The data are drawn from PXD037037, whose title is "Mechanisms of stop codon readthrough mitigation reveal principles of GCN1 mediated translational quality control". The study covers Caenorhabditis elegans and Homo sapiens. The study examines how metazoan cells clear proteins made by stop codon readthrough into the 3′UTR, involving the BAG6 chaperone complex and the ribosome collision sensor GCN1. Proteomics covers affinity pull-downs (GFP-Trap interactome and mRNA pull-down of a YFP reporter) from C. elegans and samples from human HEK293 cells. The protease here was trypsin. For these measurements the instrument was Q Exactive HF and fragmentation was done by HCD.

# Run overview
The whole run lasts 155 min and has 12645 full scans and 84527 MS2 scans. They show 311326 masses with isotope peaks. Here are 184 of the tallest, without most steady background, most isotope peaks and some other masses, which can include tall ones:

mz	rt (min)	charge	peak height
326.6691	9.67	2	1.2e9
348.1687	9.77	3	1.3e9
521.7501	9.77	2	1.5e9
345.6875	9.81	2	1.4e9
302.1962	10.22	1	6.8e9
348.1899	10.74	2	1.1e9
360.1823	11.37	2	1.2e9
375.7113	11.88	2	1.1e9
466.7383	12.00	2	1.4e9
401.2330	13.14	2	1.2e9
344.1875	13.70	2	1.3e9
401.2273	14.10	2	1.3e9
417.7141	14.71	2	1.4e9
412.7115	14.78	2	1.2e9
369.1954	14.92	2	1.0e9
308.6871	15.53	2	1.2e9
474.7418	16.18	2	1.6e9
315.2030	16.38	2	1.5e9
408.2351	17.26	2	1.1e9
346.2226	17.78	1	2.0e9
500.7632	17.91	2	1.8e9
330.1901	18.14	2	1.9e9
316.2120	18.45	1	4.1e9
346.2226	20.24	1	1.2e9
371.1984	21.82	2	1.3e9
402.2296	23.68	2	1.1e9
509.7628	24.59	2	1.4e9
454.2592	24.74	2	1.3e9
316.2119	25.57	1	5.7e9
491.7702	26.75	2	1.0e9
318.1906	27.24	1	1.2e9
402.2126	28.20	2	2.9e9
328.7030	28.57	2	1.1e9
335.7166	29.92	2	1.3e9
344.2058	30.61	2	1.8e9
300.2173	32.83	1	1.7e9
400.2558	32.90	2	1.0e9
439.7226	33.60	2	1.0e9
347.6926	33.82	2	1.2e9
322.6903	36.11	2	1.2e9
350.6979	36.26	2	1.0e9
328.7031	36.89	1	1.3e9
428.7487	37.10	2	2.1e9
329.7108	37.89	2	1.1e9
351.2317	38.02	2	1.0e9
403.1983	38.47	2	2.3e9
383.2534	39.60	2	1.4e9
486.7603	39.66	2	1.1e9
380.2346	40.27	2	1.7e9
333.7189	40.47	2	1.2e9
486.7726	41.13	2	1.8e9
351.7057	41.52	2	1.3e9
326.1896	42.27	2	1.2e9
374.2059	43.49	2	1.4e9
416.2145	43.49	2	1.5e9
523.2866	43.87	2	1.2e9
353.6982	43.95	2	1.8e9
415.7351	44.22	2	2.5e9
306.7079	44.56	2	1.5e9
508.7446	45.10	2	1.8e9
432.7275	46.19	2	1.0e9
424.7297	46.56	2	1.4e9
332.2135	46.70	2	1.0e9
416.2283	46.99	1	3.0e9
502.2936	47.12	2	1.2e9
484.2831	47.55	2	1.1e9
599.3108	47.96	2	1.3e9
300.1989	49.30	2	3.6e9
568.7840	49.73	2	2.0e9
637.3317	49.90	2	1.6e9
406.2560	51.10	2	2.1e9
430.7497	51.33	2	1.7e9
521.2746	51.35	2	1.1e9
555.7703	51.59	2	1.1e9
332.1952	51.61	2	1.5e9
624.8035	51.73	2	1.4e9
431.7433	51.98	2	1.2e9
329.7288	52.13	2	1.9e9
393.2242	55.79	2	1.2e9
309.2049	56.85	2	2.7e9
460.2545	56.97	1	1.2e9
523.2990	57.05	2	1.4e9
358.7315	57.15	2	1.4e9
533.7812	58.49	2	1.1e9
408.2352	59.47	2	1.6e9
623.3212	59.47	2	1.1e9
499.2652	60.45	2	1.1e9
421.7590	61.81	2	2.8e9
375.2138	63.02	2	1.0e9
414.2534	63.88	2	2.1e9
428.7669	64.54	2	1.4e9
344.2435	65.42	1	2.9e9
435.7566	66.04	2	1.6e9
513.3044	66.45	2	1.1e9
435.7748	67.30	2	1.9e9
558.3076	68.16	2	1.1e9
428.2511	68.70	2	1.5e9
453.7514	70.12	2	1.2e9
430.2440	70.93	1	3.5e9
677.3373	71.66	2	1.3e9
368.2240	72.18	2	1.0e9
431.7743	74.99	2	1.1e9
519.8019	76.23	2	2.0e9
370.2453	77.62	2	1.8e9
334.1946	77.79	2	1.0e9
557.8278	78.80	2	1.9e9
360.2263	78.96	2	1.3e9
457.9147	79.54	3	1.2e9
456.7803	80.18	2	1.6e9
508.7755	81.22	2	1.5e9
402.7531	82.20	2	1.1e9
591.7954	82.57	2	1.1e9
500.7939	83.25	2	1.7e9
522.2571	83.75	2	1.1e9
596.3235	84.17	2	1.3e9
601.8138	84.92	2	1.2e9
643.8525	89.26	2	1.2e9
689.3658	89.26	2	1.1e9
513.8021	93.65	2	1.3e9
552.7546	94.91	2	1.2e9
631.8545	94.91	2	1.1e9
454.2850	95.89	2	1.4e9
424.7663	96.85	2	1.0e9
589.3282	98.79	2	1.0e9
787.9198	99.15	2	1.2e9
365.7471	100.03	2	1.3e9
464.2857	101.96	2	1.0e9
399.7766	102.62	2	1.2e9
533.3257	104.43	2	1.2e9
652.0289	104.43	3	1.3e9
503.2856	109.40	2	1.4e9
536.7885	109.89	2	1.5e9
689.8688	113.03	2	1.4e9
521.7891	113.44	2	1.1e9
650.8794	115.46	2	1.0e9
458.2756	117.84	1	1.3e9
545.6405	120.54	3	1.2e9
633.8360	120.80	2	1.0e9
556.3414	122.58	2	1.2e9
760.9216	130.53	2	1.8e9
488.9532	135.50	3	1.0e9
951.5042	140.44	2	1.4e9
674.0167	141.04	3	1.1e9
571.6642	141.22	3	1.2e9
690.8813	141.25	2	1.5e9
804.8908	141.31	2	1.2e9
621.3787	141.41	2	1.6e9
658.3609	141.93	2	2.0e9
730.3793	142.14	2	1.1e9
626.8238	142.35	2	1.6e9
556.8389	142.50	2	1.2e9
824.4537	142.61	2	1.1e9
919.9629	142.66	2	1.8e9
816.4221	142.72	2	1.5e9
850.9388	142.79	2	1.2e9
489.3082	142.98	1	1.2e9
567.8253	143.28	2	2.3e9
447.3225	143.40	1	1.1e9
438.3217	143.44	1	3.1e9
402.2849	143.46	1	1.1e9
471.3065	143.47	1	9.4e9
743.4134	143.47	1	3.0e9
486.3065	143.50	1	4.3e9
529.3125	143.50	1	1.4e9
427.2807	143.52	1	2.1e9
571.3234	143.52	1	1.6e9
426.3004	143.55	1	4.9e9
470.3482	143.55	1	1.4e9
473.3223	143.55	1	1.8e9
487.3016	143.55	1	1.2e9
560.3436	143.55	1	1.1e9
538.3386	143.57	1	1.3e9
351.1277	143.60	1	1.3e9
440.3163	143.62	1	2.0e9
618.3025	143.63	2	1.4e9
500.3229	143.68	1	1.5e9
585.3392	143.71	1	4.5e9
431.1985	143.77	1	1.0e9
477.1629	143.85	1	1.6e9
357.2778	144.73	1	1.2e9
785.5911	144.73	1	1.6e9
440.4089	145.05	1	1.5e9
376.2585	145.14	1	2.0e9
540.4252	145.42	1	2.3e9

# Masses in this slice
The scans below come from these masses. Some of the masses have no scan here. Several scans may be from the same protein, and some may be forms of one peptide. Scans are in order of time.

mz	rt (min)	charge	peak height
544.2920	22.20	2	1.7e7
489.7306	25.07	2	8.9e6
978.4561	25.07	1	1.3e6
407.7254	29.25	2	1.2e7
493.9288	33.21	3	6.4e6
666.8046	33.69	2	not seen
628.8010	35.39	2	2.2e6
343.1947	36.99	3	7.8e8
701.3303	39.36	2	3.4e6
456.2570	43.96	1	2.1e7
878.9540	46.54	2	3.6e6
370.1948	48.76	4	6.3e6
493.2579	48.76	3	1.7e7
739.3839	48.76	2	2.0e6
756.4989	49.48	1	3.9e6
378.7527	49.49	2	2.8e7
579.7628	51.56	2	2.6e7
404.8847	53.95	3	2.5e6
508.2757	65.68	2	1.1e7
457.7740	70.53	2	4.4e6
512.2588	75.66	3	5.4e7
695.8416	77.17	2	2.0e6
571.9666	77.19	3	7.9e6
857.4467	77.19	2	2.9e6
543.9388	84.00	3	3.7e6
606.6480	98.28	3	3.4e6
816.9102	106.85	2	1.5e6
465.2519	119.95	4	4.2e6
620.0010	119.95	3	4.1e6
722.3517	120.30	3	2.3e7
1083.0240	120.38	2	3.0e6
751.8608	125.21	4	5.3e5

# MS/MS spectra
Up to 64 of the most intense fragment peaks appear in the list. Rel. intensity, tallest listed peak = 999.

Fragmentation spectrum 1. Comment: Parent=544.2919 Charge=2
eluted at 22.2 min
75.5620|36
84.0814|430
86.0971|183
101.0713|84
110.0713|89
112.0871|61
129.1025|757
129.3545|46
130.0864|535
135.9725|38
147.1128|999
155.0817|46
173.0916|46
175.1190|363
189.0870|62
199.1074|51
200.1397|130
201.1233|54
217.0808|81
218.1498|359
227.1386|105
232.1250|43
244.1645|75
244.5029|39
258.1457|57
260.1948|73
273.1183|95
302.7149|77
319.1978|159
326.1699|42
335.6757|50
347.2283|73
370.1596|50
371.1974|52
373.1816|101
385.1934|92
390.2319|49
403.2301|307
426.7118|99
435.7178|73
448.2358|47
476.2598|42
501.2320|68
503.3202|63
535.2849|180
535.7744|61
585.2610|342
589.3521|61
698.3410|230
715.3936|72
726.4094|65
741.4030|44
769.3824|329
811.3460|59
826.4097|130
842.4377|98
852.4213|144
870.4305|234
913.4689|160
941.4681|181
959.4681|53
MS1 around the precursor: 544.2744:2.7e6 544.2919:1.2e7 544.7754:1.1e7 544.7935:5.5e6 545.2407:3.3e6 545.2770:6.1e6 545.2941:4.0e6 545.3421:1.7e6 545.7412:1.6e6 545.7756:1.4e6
Peptide candidates:
- SERPDLATAK (secure, 99%)
Interpreted peaks:
* 84.0814 = Imm-K-NH3
* 86.0971 = Imm-L/I
* 112.0871 = Imm-R-NH3
* 129.1025 = y1-H2O
* 130.0864 = y1-NH3
* 147.1128 = y1
* 155.0817 = internal AT-H2O
* 173.0916 = internal AT
* 189.0870 = a2
* 200.1397 = y2-H2O
* 201.1233 = y2-NH3
* 217.0808 = b2
* 218.1498 = y2
* 319.1978 = y3
* 326.1699 = internal PDL
* 373.1816 = b3
* 385.1934 = b7(2+)
* 390.2319 = y4
* 426.7118 = b8-H2O(2+)
* 435.7178 = b8(2+)
* 503.3202 = y5
* 535.2849 = precursor-H2O(2+)
* 535.7744 = precursor-NH3(2+)
* 585.2610 = b5
* 698.3410 = b6
* 715.3936 = y7
* 769.3824 = b7
* 842.4377 = a8
* 852.4213 = b8-H2O
* 870.4305 = b8
* 913.4689 = a9
* 941.4681 = b9

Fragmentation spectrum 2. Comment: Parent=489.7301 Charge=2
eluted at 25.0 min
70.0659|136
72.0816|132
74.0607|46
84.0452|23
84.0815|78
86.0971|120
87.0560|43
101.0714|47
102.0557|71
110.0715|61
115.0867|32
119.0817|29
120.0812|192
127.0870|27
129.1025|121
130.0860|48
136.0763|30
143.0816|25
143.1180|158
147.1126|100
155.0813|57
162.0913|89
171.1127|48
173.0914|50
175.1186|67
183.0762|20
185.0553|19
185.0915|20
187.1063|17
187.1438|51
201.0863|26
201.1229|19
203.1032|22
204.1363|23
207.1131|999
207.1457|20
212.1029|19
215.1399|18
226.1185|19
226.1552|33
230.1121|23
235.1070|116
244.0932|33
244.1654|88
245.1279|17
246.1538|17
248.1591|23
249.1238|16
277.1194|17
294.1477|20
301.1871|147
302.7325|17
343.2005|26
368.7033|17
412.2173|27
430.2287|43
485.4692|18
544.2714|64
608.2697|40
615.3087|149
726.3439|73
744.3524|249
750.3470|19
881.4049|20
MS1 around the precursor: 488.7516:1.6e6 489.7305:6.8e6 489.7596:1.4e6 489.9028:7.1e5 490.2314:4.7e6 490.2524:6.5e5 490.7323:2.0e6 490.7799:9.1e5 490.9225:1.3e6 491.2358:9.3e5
Peptide candidates:
- SFEANEGPK (secure, 99%)
Interpreted peaks:
* 70.0659 = Imm-P
* 84.0452 = Imm-E-H2O
* 84.0815 = Imm-K-NH3
* 87.0560 = Imm-N
* 102.0557 = Imm-E
* 120.0812 = Imm-F
* 127.0870 = internal GP-CO
* 129.1025 = y1-H2O
* 130.0860 = y1-NH3
* 147.1126 = y1
* 155.0813 = internal GP
* 173.0914 = internal EA-CO
* 183.0762 = internal EA-H2O
* 201.0863 = internal EA
* 207.1131 = a2
* 226.1552 = y2-H2O
* 235.1070 = b2
* 244.0932 = internal NE
* 244.1654 = y2
* 249.1238 = internal FE-CO
* 277.1194 = internal FE
* 301.1871 = y3
* 412.2173 = y4-H2O
* 430.2287 = y4
* 544.2714 = y5
* 615.3087 = y6
* 726.3439 = y7-H2O
* 744.3524 = y7

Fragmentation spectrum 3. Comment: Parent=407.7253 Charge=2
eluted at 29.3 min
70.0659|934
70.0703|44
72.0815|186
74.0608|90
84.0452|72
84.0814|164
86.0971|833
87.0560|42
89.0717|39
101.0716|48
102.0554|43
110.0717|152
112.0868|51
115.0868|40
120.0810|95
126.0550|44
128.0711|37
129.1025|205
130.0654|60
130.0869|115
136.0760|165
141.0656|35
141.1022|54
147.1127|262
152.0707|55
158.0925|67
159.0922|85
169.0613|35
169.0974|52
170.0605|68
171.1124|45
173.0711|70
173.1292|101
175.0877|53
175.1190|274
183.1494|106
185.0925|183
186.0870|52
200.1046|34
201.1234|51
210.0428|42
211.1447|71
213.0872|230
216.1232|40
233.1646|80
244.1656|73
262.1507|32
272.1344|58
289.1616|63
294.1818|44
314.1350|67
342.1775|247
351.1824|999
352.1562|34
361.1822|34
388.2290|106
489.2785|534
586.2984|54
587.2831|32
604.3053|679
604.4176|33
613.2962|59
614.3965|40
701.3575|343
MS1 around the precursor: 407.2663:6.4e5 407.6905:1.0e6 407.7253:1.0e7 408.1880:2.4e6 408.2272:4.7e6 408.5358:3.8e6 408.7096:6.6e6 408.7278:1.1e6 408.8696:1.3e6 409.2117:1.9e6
Peptide candidates:
- LPDTVNR (secure, 99%)
Interpreted peaks:
* 70.0659 = Imm-P
* 72.0815 = Imm-V
* 74.0608 = Imm-T
* 86.0971 = Imm-L/I
* 87.0560 = Imm-N
* 112.0868 = Imm-R-NH3
* 158.0925 = y1-NH3
* 173.1292 = internal TV-CO
* 175.1190 = y1
* 183.1494 = a2
* 185.0925 = internal PD-CO
* 201.1234 = internal TV
* 211.1447 = b2
* 213.0872 = internal PD
* 272.1344 = y2-NH3
* 289.1616 = y2
* 314.1350 = internal PDT
* 342.1775 = y6-H2O(2+)
* 351.1824 = y6(2+)
* 388.2290 = y3
* 489.2785 = y4
* 586.2984 = y5-H2O
* 587.2831 = y5-NH3
* 604.3053 = y5
* 701.3575 = y6

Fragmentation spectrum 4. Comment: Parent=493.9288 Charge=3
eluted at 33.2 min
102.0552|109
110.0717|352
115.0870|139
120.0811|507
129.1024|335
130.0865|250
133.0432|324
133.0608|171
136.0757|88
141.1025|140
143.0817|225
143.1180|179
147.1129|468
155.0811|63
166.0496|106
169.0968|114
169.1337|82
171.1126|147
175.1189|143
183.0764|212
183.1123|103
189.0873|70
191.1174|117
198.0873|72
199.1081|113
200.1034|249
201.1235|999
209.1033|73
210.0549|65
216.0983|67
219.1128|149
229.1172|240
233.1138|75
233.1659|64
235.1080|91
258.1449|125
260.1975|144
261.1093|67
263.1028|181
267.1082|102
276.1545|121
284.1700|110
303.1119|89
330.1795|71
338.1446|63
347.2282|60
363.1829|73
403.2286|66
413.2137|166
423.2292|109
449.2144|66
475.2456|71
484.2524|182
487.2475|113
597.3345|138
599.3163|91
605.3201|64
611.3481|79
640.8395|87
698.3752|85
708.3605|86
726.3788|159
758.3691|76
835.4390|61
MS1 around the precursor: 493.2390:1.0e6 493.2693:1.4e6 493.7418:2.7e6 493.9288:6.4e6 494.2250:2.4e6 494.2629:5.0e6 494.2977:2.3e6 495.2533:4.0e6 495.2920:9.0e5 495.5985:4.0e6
Peptide candidates:
- AQAFLNHVK(cm)EHK (favoured, 75%)
Interpreted peaks:
* 102.0552 = Imm-E
* 110.0717 = Imm-H
* 120.0811 = Imm-F
* 129.1024 = y1-H2O
* 130.0865 = y1-NH3
* 147.1129 = y1
* 183.0764 = b2-NH3
* 200.1034 = b2
* 284.1700 = y2
* 413.2137 = y3
* 475.2456 = y7(2+)
* 599.3163 = y4
* 605.3201 = y9(2+)
* 640.8395 = y10(2+)
* 698.3752 = y5
* 835.4390 = y6

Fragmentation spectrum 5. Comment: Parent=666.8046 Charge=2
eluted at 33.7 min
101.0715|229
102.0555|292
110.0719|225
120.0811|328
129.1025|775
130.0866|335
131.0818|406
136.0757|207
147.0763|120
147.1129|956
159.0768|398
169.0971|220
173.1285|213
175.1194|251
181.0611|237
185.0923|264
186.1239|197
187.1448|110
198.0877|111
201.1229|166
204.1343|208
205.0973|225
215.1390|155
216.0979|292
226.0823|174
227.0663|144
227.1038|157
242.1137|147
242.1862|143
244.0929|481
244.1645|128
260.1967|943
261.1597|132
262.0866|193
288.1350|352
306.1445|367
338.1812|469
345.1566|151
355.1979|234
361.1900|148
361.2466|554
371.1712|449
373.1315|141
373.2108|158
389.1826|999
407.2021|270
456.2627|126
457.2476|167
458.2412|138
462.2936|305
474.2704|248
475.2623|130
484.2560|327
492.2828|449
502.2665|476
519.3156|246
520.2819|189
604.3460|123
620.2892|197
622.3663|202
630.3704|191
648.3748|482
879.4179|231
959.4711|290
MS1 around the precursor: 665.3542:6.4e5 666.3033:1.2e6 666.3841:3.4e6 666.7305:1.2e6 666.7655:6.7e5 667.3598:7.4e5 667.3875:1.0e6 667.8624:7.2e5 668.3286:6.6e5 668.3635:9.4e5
Peptide candidates:
- NEEPEISEQEK at M+1 (favoured, 65%)
Interpreted peaks:
* 101.0715 = Imm-Q
* 102.0555 = Imm-E
* 129.1025 = y1-H2O
* 130.0866 = y1-NH3
* 147.1129 = y1
* 216.0979 = a2
* 226.0823 = b2-H2O
* 227.0663 = b2-NH3
* 244.0929 = b2
* 373.1315 = b3
* 620.2892 = y5
* 959.4711 = y8

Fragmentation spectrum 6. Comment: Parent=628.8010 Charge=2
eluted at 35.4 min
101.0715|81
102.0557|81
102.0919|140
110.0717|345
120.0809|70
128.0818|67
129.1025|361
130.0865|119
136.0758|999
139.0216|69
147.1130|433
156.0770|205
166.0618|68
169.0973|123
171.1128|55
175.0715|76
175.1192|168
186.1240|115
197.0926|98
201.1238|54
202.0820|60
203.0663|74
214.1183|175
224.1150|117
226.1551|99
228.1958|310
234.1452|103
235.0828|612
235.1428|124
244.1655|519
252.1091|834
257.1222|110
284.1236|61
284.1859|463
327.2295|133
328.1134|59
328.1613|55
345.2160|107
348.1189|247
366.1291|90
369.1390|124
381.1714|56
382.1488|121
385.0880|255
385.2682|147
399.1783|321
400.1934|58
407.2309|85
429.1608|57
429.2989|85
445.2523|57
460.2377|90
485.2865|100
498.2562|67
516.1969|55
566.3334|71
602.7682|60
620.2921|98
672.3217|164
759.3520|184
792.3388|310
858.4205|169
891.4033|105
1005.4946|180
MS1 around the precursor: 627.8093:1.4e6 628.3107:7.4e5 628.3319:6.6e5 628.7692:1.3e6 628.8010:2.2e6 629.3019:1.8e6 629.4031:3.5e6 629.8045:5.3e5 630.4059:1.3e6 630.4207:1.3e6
Peptide candidates:
- NHFVSPDDTPK (secure, 99%)
Interpreted peaks:
* 110.0717 = Imm-H
* 120.0809 = Imm-F
* 129.1025 = y1-H2O
* 130.0865 = y1-NH3
* 147.1130 = y1
* 224.1150 = a2
* 226.1551 = y2-H2O
* 235.0828 = b2-NH3
* 244.1655 = y2
* 252.1091 = b2
* 328.1134 = internal PDD
* 345.2160 = y3
* 381.1714 = b3-H2O
* 382.1488 = b3-NH3
* 399.1783 = b3
* 429.1608 = internal PDDT
* 460.2377 = y4
* 620.2921 = precursor-NH3(2+)
* 672.3217 = y6
* 759.3520 = y7
* 858.4205 = y8
* 1005.4946 = y9

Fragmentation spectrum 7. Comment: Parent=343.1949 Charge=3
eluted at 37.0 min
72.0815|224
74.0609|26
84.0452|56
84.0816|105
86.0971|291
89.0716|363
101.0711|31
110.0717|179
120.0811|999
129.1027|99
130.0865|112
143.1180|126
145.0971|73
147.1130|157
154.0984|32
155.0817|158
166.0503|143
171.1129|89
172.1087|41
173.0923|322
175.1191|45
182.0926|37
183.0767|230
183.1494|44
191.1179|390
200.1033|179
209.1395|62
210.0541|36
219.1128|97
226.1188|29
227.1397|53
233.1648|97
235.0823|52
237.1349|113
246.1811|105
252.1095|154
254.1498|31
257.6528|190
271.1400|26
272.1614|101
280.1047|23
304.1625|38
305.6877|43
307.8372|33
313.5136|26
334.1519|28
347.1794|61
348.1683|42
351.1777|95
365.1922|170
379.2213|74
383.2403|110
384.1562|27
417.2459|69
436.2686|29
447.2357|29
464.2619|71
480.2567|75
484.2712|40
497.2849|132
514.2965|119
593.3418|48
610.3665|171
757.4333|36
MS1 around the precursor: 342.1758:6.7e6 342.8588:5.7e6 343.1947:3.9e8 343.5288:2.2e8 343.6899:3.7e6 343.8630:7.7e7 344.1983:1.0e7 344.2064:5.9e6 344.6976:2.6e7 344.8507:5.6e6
Peptide candidates:
- AQAFLNHVK (secure, 99%)
Interpreted peaks:
* 72.0815 = Imm-V
* 74.0609 = y1(2+)
* 84.0452 = Imm-Q-NH3
* 84.0816 = Imm-K-NH3
* 86.0971 = Imm-L/I
* 101.0711 = Imm-Q
* 110.0717 = Imm-H
* 120.0811 = Imm-F
* 129.1027 = y1-H2O
* 130.0865 = y1-NH3
* 147.1130 = y1
* 172.1087 = a2
* 182.0926 = b2-H2O
* 183.0767 = b2-NH3
* 191.1179 = internal AF-CO
* 200.1033 = b2
* 209.1395 = internal HV-CO
* 219.1128 = internal AF
* 237.1349 = internal HV
* 246.1811 = y2
* 252.1095 = internal NH
* 271.1400 = b3
* 305.6877 = y5(2+)
* 351.1777 = internal NHV
* 365.1922 = internal LNH
* 379.2213 = y6(2+)
* 383.2403 = y3
* 464.2619 = internal LNHV
* 480.2567 = y4-NH3
* 497.2849 = y4
* 593.3418 = y5-NH3
* 610.3665 = y5
* 757.4333 = y6

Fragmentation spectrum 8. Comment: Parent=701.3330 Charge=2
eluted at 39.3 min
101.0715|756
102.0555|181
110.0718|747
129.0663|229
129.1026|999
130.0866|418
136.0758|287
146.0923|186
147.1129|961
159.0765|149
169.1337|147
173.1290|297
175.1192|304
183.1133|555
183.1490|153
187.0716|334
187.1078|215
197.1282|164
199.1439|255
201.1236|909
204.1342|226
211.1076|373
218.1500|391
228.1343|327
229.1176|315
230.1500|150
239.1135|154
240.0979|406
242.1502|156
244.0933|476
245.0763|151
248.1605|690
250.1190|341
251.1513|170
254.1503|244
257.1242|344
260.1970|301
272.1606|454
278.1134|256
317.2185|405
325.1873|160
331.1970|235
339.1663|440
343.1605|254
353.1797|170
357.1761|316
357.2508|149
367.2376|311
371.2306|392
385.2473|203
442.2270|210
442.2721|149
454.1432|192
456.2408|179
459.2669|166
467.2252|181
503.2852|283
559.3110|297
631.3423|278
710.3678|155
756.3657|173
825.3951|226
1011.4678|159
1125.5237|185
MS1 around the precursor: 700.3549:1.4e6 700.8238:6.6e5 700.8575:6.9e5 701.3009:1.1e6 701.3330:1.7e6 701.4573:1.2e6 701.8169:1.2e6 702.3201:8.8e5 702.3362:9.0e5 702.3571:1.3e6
Peptide candidates: unknown

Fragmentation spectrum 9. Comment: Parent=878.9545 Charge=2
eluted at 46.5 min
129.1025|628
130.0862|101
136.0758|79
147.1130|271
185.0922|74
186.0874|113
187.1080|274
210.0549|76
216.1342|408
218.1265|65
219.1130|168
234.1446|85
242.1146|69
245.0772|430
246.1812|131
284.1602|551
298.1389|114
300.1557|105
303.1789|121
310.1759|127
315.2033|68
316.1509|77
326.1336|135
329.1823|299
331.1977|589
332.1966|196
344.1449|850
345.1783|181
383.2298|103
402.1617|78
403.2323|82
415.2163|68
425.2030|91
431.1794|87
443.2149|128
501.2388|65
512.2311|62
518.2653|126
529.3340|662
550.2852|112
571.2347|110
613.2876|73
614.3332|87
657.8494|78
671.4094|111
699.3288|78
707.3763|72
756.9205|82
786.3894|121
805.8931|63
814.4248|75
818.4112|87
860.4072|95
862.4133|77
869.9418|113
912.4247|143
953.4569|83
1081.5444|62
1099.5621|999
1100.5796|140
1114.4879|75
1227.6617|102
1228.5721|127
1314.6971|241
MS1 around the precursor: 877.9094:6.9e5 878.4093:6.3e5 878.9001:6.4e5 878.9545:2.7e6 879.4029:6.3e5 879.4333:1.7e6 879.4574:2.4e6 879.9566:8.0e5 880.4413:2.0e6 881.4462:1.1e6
Peptide candidates:
- EDVVSKPTDDAAPK(cm)VK (favoured, 75%)
Interpreted peaks:
* 129.1025 = y1-H2O
* 130.0862 = y1-NH3
* 147.1130 = y1
* 187.1080 = internal VS
* 216.1342 = internal SK
* 245.0772 = b2
* 246.1812 = y2
* 284.1602 = internal PK(cm)
* 315.2033 = internal VSK
* 316.1509 = a3
* 326.1336 = b3-H2O
* 344.1449 = b3
* 383.2298 = internal PK(cm)V
* 415.2163 = a4
* 425.2030 = b4-H2O
* 443.2149 = b4
* 512.2311 = b5-H2O
* 529.3340 = y4
* 550.2852 = y10(2+)
* 571.2347 = internal PTDDAA
* 614.3332 = y11(2+)
* 657.8494 = y12(2+)
* 671.4094 = y6
* 707.3763 = y13(2+)
* 756.9205 = y14(2+)
* 805.8931 = b15(2+)
* 814.4248 = y15(2+)
* 869.9418 = precursor-H2O(2+)
* 953.4569 = b9-H2O
* 1081.5444 = y10-H2O
* 1099.5621 = y10
* 1227.6617 = y11
* 1228.5721 = b12
* 1314.6971 = y12

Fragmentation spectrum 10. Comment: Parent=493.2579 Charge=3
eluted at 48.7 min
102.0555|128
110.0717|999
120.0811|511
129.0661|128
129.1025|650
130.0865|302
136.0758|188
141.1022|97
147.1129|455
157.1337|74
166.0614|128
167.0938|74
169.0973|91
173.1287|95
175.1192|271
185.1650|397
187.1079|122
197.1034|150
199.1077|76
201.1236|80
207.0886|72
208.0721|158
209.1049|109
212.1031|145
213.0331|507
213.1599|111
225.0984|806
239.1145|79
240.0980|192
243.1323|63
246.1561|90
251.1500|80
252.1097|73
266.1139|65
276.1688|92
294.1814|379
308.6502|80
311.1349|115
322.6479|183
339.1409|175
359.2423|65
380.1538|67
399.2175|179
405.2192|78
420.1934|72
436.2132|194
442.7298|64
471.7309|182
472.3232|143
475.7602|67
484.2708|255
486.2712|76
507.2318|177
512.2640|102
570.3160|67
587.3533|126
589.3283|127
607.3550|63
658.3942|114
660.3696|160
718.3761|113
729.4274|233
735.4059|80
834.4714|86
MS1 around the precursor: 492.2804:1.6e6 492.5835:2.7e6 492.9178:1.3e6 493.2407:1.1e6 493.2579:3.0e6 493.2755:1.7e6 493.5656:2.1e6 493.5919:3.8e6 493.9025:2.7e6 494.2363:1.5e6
Peptide candidates:
- SHNPAHVQALEFK (secure, 99%)
Interpreted peaks:
* 102.0555 = Imm-E
* 110.0717 = Imm-H
* 120.0811 = Imm-F
* 129.1025 = y1-H2O
* 130.0865 = y1-NH3
* 141.1022 = internal PA-CO
* 147.1129 = y1
* 169.0973 = internal PA
* 197.1034 = a2
* 207.0886 = b2-H2O
* 209.1049 = internal AH
* 212.1031 = internal NP
* 225.0984 = b2
* 243.1323 = internal LE
* 252.1097 = internal HN
* 276.1688 = y2-H2O
* 294.1814 = y2
* 322.6479 = b6(2+)
* 339.1409 = b3
* 405.2192 = y3-H2O
* 436.2132 = b8(2+)
* 471.7309 = b9(2+)
* 486.2712 = y8(2+)
* 507.2318 = b5
* 570.3160 = y10(2+)
* 589.3283 = y5-H2O
* 718.3761 = y6-NH3
* 735.4059 = y6
* 834.4714 = y7

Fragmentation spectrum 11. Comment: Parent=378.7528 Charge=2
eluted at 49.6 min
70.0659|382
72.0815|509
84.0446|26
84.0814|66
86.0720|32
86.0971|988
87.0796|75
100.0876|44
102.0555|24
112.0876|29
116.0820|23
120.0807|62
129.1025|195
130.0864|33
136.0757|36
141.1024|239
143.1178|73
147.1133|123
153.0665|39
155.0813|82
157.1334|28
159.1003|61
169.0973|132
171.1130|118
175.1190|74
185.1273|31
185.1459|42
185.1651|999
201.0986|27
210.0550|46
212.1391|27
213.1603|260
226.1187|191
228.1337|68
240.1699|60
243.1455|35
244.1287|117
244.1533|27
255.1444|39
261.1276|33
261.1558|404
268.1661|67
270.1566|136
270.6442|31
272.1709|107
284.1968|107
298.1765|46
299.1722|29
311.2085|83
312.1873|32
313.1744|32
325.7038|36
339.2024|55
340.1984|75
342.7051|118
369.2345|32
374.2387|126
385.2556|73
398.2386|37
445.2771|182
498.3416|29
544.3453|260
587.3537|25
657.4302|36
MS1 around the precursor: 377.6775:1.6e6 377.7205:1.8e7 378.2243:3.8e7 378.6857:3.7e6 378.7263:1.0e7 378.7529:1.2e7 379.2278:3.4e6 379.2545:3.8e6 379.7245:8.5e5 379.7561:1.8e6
Peptide candidates:
- VIVAINK (probable, 95%)
Interpreted peaks:
* 72.0815 = Imm-V
* 84.0814 = Imm-K-NH3
* 86.0971 = Imm-L/I
* 129.1025 = y1-H2O
* 130.0864 = y1-NH3
* 143.1178 = internal VA-CO
* 147.1133 = y1
* 157.1334 = internal AI-CO
* 171.1130 = internal VA
* 185.1273 = internal AI
* 185.1651 = a2
* 213.1603 = b2
* 228.1337 = internal IN
* 243.1455 = y2-H2O
* 244.1287 = y2-NH3
* 261.1558 = y2
* 284.1968 = internal IVA
* 299.1722 = internal AIN
* 374.2387 = y3
* 398.2386 = internal VAIN
* 445.2771 = y4
* 544.3453 = y5
* 657.4302 = y6

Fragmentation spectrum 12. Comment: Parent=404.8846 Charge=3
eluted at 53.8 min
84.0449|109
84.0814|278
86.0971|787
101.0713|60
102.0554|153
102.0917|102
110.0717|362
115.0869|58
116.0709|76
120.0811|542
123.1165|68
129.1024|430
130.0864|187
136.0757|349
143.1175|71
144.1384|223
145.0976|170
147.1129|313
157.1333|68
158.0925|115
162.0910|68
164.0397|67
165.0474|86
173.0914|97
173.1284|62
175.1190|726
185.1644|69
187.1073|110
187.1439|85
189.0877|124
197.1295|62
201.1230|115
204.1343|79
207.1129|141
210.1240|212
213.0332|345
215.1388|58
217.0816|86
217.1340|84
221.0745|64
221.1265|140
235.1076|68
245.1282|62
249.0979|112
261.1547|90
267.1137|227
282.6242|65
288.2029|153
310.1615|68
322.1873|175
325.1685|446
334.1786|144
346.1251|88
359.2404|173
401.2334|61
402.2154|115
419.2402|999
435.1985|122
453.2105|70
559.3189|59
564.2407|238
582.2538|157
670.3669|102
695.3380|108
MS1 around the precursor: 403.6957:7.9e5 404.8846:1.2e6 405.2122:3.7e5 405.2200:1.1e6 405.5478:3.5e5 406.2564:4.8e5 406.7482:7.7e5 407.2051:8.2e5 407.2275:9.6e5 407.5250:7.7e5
Peptide candidates:
- EHK(cm)EIVPFR (favoured, 75%)
Interpreted peaks:
* 84.0449 = Imm-E-H2O
* 86.0971 = Imm-L/I
* 102.0554 = a1
* 110.0717 = Imm-H
* 120.0811 = Imm-F
* 158.0925 = y1-NH3
* 175.1190 = y1
* 197.1295 = internal VP
* 210.1240 = y3(2+)
* 217.1340 = internal PF-CO
* 245.1282 = internal PF
* 249.0979 = b2-H2O
* 282.6242 = b4-H2O(2+)
* 322.1873 = y2
* 401.2334 = y3-H2O
* 402.2154 = y3-NH3
* 419.2402 = y3
* 435.1985 = b3-H2O
* 453.2105 = b3
* 564.2407 = b4-H2O
* 582.2538 = b4
* 695.3380 = b5

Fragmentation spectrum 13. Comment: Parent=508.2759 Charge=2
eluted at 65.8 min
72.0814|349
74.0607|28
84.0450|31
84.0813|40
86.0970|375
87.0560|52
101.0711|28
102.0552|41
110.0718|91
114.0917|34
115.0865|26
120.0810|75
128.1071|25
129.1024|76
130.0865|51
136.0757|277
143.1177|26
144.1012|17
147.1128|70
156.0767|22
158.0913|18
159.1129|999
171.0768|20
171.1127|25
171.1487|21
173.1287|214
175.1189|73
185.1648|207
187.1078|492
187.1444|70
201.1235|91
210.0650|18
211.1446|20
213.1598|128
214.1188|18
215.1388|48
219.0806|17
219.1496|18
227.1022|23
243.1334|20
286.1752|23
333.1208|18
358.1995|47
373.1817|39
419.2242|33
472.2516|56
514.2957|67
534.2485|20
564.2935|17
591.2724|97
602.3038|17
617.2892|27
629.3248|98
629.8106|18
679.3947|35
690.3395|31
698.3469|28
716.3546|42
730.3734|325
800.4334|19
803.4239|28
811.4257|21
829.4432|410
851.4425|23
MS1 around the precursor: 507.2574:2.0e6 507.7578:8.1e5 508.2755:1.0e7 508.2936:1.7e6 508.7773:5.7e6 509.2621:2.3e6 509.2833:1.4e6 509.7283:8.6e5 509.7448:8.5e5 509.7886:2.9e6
Peptide candidates:
- SVVTDRPEI (secure, 98%)
Interpreted peaks:
* 72.0814 = Imm-V
* 74.0607 = Imm-T
* 84.0450 = Imm-E-H2O
* 86.0970 = Imm-L/I
* 102.0552 = Imm-E
* 114.0917 = y1-H2O
* 159.1129 = a2
* 173.1287 = internal VT-CO
* 187.1078 = b2
* 201.1235 = internal VT
* 227.1022 = internal PE
* 243.1334 = y2-H2O
* 286.1752 = b3
* 358.1995 = y3
* 373.1817 = internal TDR
* 472.2516 = internal VTDR
* 514.2957 = y4
* 629.3248 = y5
* 730.3734 = y6
* 811.4257 = y7-H2O
* 829.4432 = y7

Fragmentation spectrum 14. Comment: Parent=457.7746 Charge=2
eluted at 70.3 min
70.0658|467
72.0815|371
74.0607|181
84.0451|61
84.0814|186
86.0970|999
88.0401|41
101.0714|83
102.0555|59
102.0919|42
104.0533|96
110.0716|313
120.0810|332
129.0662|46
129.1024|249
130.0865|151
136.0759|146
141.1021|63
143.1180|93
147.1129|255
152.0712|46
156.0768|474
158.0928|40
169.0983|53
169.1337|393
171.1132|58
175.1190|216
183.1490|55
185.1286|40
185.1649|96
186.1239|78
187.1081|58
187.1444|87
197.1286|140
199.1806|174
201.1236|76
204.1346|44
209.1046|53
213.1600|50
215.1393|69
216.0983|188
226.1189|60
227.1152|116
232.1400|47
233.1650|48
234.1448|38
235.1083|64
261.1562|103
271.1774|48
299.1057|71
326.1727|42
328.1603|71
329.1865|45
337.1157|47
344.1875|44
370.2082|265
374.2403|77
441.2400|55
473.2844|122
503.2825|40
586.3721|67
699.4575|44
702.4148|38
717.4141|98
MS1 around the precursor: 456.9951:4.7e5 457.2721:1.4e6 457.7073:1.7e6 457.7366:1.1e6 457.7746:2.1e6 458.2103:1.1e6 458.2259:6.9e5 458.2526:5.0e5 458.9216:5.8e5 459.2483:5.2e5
Peptide candidates:
- QSLLIGQR (uncertain, 50%)
Interpreted peaks:
* 84.0451 = Imm-Q-NH3
* 86.0970 = Imm-L/I
* 101.0714 = a1
* 158.0928 = y1-NH3
* 175.1190 = y1
* 216.0983 = b2
* 329.1865 = b3
* 473.2844 = y4
* 586.3721 = y5
* 699.4575 = y6

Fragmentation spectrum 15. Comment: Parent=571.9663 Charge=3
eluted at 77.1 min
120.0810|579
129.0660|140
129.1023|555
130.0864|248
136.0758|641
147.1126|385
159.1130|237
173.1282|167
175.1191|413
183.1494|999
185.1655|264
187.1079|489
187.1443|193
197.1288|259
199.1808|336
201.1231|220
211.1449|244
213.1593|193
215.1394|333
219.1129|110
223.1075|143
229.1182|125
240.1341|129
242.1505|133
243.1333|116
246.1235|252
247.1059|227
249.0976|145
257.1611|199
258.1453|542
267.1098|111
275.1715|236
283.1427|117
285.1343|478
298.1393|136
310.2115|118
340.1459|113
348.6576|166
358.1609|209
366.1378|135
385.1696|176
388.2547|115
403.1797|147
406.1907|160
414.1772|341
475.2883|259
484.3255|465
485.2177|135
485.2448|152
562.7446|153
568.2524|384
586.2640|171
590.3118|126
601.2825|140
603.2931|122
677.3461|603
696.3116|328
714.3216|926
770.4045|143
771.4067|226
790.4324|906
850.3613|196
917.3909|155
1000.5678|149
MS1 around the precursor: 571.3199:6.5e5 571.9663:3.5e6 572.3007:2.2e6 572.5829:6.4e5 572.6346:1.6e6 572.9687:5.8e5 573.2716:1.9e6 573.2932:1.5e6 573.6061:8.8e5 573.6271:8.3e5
Peptide candidates:
- FHEATQPIISDSLQK (secure, 99%)
Interpreted peaks:
* 120.0810 = Imm-F
* 129.1023 = y1-H2O
* 130.0864 = y1-NH3
* 147.1126 = y1
* 173.1282 = internal IS-CO
* 183.1494 = internal PI-CO
* 201.1231 = internal IS
* 211.1449 = internal PI
* 242.1505 = internal LQ
* 249.0976 = internal HE-H2O
* 257.1611 = y2-H2O
* 258.1453 = y2-NH3
* 267.1098 = internal HE
* 275.1715 = y2
* 285.1343 = b2
* 348.6576 = b6-H2O(2+)
* 388.2547 = y3
* 403.1797 = internal ISDS
* 406.1907 = b7(2+)
* 414.1772 = b3
* 475.2883 = y4
* 485.2177 = b4
* 568.2524 = b5-H2O
* 586.2640 = b5
* 590.3118 = y5
* 677.3461 = y6
* 696.3116 = b6-H2O
* 714.3216 = b6
* 790.4324 = y7
* 1000.5678 = y9

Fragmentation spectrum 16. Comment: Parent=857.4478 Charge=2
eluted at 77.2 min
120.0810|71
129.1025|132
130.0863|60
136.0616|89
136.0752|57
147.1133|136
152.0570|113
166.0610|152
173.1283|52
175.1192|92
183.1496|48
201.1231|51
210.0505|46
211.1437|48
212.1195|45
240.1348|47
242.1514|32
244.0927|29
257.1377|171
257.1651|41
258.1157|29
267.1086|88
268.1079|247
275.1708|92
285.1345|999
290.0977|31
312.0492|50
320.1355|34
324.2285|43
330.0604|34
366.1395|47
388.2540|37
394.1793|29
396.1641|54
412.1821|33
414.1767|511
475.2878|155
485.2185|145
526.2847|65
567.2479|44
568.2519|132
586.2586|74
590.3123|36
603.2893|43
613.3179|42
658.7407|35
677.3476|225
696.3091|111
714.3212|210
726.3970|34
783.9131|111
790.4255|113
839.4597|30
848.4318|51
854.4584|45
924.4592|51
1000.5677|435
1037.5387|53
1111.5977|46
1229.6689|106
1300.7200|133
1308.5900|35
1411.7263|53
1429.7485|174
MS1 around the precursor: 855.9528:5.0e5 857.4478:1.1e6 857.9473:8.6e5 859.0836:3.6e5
Same neutral mass as scan 15, in a different charge state and at about the same time. The peaks in common include that scan's y1, y2, y3, y4, y5, y6, y7 and y9.
Peptide candidates:
- FHEATQPIISDSLQK (secure, 99%)
Interpreted peaks:
* 120.0810 = Imm-F
* 129.1025 = y1-H2O
* 130.0863 = y1-NH3
* 147.1133 = y1
* 173.1283 = internal IS-CO
* 183.1496 = internal PI-CO
* 201.1231 = internal IS
* 211.1437 = internal PI
* 242.1514 = internal LQ
* 257.1377 = a2
* 267.1086 = internal HE
* 275.1708 = y2
* 285.1345 = b2
* 290.0977 = internal SDS
* 324.2285 = internal PII
* 388.2540 = y3
* 396.1641 = b3-H2O
* 414.1767 = b3
* 475.2878 = y4
* 485.2185 = b4
* 526.2847 = internal PIISD
* 568.2519 = b5-H2O
* 586.2586 = b5
* 590.3123 = y5
* 613.3179 = internal PIISDS
* 677.3476 = y6
* 696.3091 = b6-H2O
* 714.3212 = b6
* 783.9131 = y14(2+)
* 790.4255 = y7
* 848.4318 = precursor-H2O(2+)
* 924.4592 = b8
* 1000.5677 = y9
* 1037.5387 = b9
* 1111.5977 = y10-NH3
* 1229.6689 = y11
* 1300.7200 = y12
* 1411.7263 = y13-H2O
* 1429.7485 = y13

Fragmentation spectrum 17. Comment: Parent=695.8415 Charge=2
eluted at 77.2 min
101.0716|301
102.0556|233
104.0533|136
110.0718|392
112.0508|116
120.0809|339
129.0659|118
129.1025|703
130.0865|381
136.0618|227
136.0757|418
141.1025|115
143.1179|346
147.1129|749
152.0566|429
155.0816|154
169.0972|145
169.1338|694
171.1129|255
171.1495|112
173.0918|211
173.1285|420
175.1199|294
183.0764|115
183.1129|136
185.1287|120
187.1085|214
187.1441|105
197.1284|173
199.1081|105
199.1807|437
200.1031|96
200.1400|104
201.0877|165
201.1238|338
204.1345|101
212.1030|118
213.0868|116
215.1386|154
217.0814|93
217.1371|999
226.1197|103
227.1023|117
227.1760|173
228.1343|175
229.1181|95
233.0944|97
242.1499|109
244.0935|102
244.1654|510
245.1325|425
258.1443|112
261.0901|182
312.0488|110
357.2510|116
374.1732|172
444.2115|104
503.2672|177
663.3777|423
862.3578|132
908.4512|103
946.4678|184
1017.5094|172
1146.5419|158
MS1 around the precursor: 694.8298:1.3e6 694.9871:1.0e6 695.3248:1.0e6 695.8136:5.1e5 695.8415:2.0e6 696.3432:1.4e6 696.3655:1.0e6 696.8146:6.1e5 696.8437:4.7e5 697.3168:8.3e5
Peptide candidates:
- IMEAGDTAVC(cam)VPK (secure, 99%)
Interpreted peaks:
* 102.0556 = Imm-E
* 104.0533 = Imm-M
* 129.1025 = y1-H2O
* 130.0865 = y1-NH3
* 147.1129 = y1
* 217.1371 = a2
* 244.0935 = internal AGD
* 244.1654 = y2
* 245.1325 = b2
* 374.1732 = b3
* 503.2672 = y4
* 946.4678 = y9
* 1017.5094 = y10
* 1146.5419 = y11

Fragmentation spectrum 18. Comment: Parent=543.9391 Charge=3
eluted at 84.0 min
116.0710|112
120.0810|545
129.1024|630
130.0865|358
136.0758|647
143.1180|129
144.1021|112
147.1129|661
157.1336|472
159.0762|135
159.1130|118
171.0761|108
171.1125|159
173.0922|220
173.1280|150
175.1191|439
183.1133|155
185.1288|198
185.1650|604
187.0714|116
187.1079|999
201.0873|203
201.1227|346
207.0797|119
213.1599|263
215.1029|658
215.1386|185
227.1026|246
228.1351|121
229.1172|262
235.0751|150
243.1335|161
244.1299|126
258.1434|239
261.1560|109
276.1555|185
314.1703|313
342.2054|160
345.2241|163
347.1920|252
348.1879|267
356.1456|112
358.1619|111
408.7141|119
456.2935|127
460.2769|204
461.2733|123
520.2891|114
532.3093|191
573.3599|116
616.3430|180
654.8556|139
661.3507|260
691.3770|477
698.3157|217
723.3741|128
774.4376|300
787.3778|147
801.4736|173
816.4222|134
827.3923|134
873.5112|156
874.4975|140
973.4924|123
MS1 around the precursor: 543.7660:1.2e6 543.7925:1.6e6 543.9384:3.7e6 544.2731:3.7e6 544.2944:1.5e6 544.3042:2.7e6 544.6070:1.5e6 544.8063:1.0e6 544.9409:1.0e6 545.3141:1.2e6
Peptide candidates:
- M(ox)SSPC(cam)HIEVILAEK (secure, 99%)
Interpreted peaks:
* 129.1024 = y1-H2O
* 130.0865 = y1-NH3
* 147.1129 = y1
* 171.0761 = b2-CH4SO
* 207.0797 = a2
* 235.0751 = b2
* 258.1434 = y2-H2O
* 276.1555 = y2
* 347.1920 = y3
* 460.2769 = y4
* 573.3599 = y5
* 654.8556 = y11(2+)
* 801.4736 = y7

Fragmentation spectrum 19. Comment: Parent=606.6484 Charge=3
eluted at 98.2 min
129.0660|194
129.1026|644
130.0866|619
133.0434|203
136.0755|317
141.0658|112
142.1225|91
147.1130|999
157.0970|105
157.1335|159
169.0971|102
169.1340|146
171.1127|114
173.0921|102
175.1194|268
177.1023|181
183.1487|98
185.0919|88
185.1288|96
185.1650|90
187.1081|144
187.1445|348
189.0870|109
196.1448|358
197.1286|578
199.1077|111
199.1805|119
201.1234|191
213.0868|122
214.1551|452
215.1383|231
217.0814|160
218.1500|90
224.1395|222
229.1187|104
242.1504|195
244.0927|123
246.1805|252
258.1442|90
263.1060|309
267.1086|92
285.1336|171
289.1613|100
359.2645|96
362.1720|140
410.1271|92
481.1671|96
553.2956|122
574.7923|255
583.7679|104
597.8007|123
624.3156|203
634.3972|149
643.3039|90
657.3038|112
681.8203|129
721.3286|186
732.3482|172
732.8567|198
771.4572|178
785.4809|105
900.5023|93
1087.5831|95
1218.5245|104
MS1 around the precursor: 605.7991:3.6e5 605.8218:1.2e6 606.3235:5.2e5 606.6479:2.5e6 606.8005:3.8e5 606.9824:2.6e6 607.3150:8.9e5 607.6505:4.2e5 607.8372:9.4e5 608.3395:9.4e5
Peptide candidates:
- QLLTDC(cam)STQHFQLVK (secure, 99%)
Interpreted peaks:
* 129.1026 = y1-H2O
* 130.0866 = y1-NH3
* 133.0434 = Imm-C(cam)
* 147.1130 = y1
* 214.1551 = a2
* 224.1395 = b2-H2O
* 242.1504 = b2
* 246.1805 = y2
* 359.2645 = y3
* 553.2956 = b5-H2O
* 583.7679 = b10-H2O(2+)
* 624.3156 = y10(2+)
* 634.3972 = y5
* 657.3038 = b11-H2O(2+)
* 681.8203 = y11(2+)
* 721.3286 = b12-H2O(2+)
* 732.3482 = y12(2+)
* 732.8567 = y12(2+) isotope
* 771.4572 = y6
* 1087.5831 = y9

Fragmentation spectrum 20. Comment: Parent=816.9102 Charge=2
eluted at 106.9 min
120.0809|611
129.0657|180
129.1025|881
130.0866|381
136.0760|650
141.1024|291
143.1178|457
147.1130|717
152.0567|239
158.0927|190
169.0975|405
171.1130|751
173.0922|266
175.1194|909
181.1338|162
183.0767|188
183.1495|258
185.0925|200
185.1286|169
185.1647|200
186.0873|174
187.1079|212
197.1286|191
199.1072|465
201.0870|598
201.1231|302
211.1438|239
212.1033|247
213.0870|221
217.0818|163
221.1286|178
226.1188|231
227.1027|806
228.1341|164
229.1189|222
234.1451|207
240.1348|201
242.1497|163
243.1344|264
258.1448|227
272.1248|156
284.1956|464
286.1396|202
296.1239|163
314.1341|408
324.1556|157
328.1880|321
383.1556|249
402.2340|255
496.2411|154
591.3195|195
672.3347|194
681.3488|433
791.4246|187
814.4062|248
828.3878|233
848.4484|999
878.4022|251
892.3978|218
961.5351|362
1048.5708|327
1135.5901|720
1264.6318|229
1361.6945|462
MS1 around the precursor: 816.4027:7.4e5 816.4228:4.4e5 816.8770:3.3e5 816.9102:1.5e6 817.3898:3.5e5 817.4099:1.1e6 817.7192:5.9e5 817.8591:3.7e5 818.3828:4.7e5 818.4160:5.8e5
Peptide candidates:
- EAAPESSIGSLTSLDR (secure, 99%)
Interpreted peaks:
* 158.0927 = y1-NH3
* 173.0922 = a2
* 175.1194 = y1
* 183.0767 = b2-H2O
* 201.0870 = b2
* 240.1348 = internal AAP
* 258.1448 = internal SIG
* 272.1248 = b3
* 296.1239 = internal PES-H2O
* 314.1341 = internal PES
* 591.3195 = y5
* 681.3488 = y13(2+)
* 791.4246 = y7
* 848.4484 = y8
* 961.5351 = y9
* 1048.5708 = y10
* 1135.5901 = y11
* 1264.6318 = y12
* 1361.6945 = y13

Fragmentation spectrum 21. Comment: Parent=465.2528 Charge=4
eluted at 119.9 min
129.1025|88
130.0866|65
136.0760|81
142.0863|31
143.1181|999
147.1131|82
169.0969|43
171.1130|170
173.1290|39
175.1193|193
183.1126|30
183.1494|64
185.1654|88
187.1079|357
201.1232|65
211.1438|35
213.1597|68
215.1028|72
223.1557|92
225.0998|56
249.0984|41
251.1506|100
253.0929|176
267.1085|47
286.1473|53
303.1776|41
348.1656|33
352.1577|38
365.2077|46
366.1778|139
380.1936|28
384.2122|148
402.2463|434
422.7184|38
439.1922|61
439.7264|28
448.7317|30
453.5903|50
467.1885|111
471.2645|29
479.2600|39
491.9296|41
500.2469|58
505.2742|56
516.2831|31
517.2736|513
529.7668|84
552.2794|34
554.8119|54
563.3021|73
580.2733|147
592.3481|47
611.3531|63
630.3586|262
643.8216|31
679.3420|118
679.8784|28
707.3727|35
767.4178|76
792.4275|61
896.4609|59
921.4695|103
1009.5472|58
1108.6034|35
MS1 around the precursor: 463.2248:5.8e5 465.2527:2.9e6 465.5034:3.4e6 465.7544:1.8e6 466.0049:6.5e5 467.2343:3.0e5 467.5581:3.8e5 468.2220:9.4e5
Peptide candidates:
- GLDVDHLVIEHIN(deam)VQR (secure, 99%)
Interpreted peaks:
* 143.1181 = a2
* 171.1130 = b2
* 175.1193 = y1
* 185.1654 = internal LV-CO
* 187.1079 = internal DV-CO
* 213.1597 = internal LV
* 215.1028 = internal DV
* 223.1557 = internal HL-CO
* 225.0998 = internal DH-CO
* 249.0984 = internal EH-H2O
* 251.1506 = internal HL
* 253.0929 = internal DH
* 267.1085 = internal EH
* 303.1776 = y2
* 366.1778 = internal DHL
* 380.1936 = internal IEH
* 384.2122 = y6(2+)
* 402.2463 = y3
* 439.7264 = y7-H2O(2+)
* 448.7317 = y7(2+)
* 453.5903 = y11(3+)
* 467.1885 = internal DVDH
* 479.2600 = internal VIEH
* 491.9296 = y12(3+)
* 500.2469 = y4-NH3
* 505.2742 = y8(2+)
* 517.2736 = y4
* 554.8119 = y9(2+)
* 563.3021 = y14(3+)
* 611.3531 = y10(2+)
* 630.3586 = y5
* 679.8784 = y11(2+)
* 767.4178 = y6
* 896.4609 = y7
* 1009.5472 = y8
* 1108.6034 = y9

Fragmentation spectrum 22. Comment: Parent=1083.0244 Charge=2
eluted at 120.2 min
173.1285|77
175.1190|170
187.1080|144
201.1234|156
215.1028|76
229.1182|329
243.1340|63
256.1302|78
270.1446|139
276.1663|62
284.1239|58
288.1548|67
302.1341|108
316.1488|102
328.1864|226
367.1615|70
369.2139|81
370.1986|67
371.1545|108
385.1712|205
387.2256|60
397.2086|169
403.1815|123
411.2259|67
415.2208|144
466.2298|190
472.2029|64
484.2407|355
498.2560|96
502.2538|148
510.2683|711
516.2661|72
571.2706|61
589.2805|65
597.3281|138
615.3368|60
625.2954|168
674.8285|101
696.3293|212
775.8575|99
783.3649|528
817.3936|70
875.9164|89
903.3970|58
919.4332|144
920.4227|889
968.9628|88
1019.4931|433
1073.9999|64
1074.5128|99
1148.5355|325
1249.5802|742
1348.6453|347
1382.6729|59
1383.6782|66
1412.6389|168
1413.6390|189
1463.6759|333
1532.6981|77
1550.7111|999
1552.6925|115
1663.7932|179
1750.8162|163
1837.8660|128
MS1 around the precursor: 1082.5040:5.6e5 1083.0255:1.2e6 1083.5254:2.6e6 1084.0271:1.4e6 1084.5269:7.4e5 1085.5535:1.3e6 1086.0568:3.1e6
Peptide candidates:
- LDVSSISDVTEVHSADSFTR (secure, 99%)
Interpreted peaks:
* 175.1190 = y1
* 187.1080 = internal VS
* 201.1234 = a2
* 215.1028 = internal DV
* 229.1182 = b2
* 270.1446 = internal SSI-H2O
* 276.1663 = y2
* 284.1239 = internal DVS-H2O
* 288.1548 = internal SSI
* 302.1341 = internal DVS
* 316.1488 = internal ISD
* 328.1864 = b3
* 387.2256 = a4
* 397.2086 = b4-H2O
* 403.1815 = internal SISD
* 415.2208 = b4
* 484.2407 = b5-H2O
* 502.2538 = b5
* 510.2683 = y4
* 597.3281 = b6-H2O
* 615.3368 = b6
* 625.2954 = y5
* 674.8285 = y12(2+)
* 696.3293 = y6
* 775.8575 = y14(2+)
* 783.3649 = y7
* 817.3936 = b8
* 875.9164 = y16(2+)
* 903.3970 = y8-NH3
* 919.4332 = y17(2+)
* 920.4227 = y8
* 968.9628 = y18(2+)
* 1019.4931 = y9
* 1074.5128 = precursor-NH3(2+)
* 1148.5355 = y10
* 1249.5802 = y11
* 1348.6453 = y12
* 1382.6729 = b13
* 1383.6782 = b13 isotope
* 1463.6759 = y13
* 1532.6981 = y14-H2O
* 1550.7111 = y14
* 1663.7932 = y15
* 1750.8162 = y16
* 1837.8660 = y17

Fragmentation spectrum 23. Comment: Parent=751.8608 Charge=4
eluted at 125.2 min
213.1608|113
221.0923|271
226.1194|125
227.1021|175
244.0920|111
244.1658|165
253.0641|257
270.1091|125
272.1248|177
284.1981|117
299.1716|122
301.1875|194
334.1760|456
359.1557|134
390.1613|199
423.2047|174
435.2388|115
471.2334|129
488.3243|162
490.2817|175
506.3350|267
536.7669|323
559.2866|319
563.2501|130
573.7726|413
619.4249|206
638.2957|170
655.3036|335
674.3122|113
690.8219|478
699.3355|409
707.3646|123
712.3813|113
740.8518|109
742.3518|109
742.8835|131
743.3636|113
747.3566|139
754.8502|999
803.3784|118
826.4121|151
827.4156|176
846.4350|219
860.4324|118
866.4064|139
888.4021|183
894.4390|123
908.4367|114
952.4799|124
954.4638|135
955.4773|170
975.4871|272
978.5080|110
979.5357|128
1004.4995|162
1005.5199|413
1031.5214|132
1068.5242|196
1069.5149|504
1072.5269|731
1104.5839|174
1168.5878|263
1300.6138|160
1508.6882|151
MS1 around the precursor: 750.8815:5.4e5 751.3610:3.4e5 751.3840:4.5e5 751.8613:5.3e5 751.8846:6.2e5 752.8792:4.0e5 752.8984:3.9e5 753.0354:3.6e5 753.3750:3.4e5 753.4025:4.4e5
Peptide candidates: unassigned

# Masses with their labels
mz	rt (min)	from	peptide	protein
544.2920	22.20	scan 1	SERPDLATAK	F27D4.1
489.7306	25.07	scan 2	SFEANEGPK	cpt-2
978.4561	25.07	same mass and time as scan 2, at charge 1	SFEANEGPK	cpt-2
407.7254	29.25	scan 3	LPDTVNR	cpt-2
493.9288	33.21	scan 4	AQAFLNHVK(cm)EHK (uncertain)	rpl-17, if the peptide is right
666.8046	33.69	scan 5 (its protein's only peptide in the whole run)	NEEPEISEQEK at M+1 (uncertain)	sel-2, if the peptide is right (rests on one peptide)
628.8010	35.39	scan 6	NHFVSPDDTPK	cpt-2
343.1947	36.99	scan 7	AQAFLNHVK	rpl-17
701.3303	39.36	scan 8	no label	-
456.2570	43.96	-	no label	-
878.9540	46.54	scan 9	EDVVSKPTDDAAPK(cm)VK (uncertain)	rpl-17, if the peptide is right
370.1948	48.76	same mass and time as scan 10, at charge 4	SHNPAHVQALEFK	cpt-2
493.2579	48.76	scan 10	SHNPAHVQALEFK	cpt-2
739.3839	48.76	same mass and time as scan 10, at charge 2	SHNPAHVQALEFK	cpt-2
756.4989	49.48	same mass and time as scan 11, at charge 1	VIVAINK	F27D4.1
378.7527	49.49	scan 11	VIVAINK	F27D4.1
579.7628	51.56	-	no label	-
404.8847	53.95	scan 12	EHK(cm)EIVPFR (uncertain)	rpl-17, if the peptide is right
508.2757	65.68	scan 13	SVVTDRPEI	ptr-23
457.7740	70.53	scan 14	QSLLIGQR (only a guess)	ptr-23, if the peptide is right
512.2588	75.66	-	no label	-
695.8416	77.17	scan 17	IMEAGDTAVC(cam)VPK	nsun-2
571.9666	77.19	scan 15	FHEATQPIISDSLQK	ptr-23
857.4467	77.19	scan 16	FHEATQPIISDSLQK	ptr-23
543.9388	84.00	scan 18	M(ox)SSPC(cam)HIEVILAEK	rpl-17
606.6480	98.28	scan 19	QLLTDC(cam)STQHFQLVK	cpt-2
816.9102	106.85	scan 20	EAAPESSIGSLTSLDR	cpt-2
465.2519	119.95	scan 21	GLDVDHLVIEHIN(deam)VQR	rpl-17
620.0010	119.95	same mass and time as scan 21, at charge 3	GLDVDHLVIEHIN(deam)VQR	rpl-17
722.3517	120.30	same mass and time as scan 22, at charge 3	LDVSSISDVTEVHSADSFTR	F27D4.1
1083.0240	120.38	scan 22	LDVSSISDVTEVHSADSFTR	F27D4.1
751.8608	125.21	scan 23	no label	-

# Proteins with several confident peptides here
- Scans 1, 11 and 22: 3 peptides of Probable electron transfer flavoprotein subunit alpha, mitochondrial (F27D4.1, Q93615). These scans cover residues 128-147, 208-217 and 296-302 of its 332 residues.
- Scans 2, 3, 6, 10, 19 and 20: 6 peptides of Calponin-homology (CH) domain-containing protein (cpt-2, G5ECS9). These scans cover residues 50-56, 79-87, 275-290, 389-412 and 520-534 of its 646 residues.
- Scans 7, 18 and 21: 3 peptides of Large ribosomal subunit protein uL22 (rpl-17, Q9BL19). These scans cover residues 46-54, 108-123 and 142-155 of its 187 residues. Scans 4, 9 and 12 may belong here too.
- Scans 13, 15 and 16: 2 peptides of SSD domain-containing protein (ptr-23, G5EE13). These scans cover residues 523-537 and 975-983 of its 983 residues. Scan 14 may belong here too.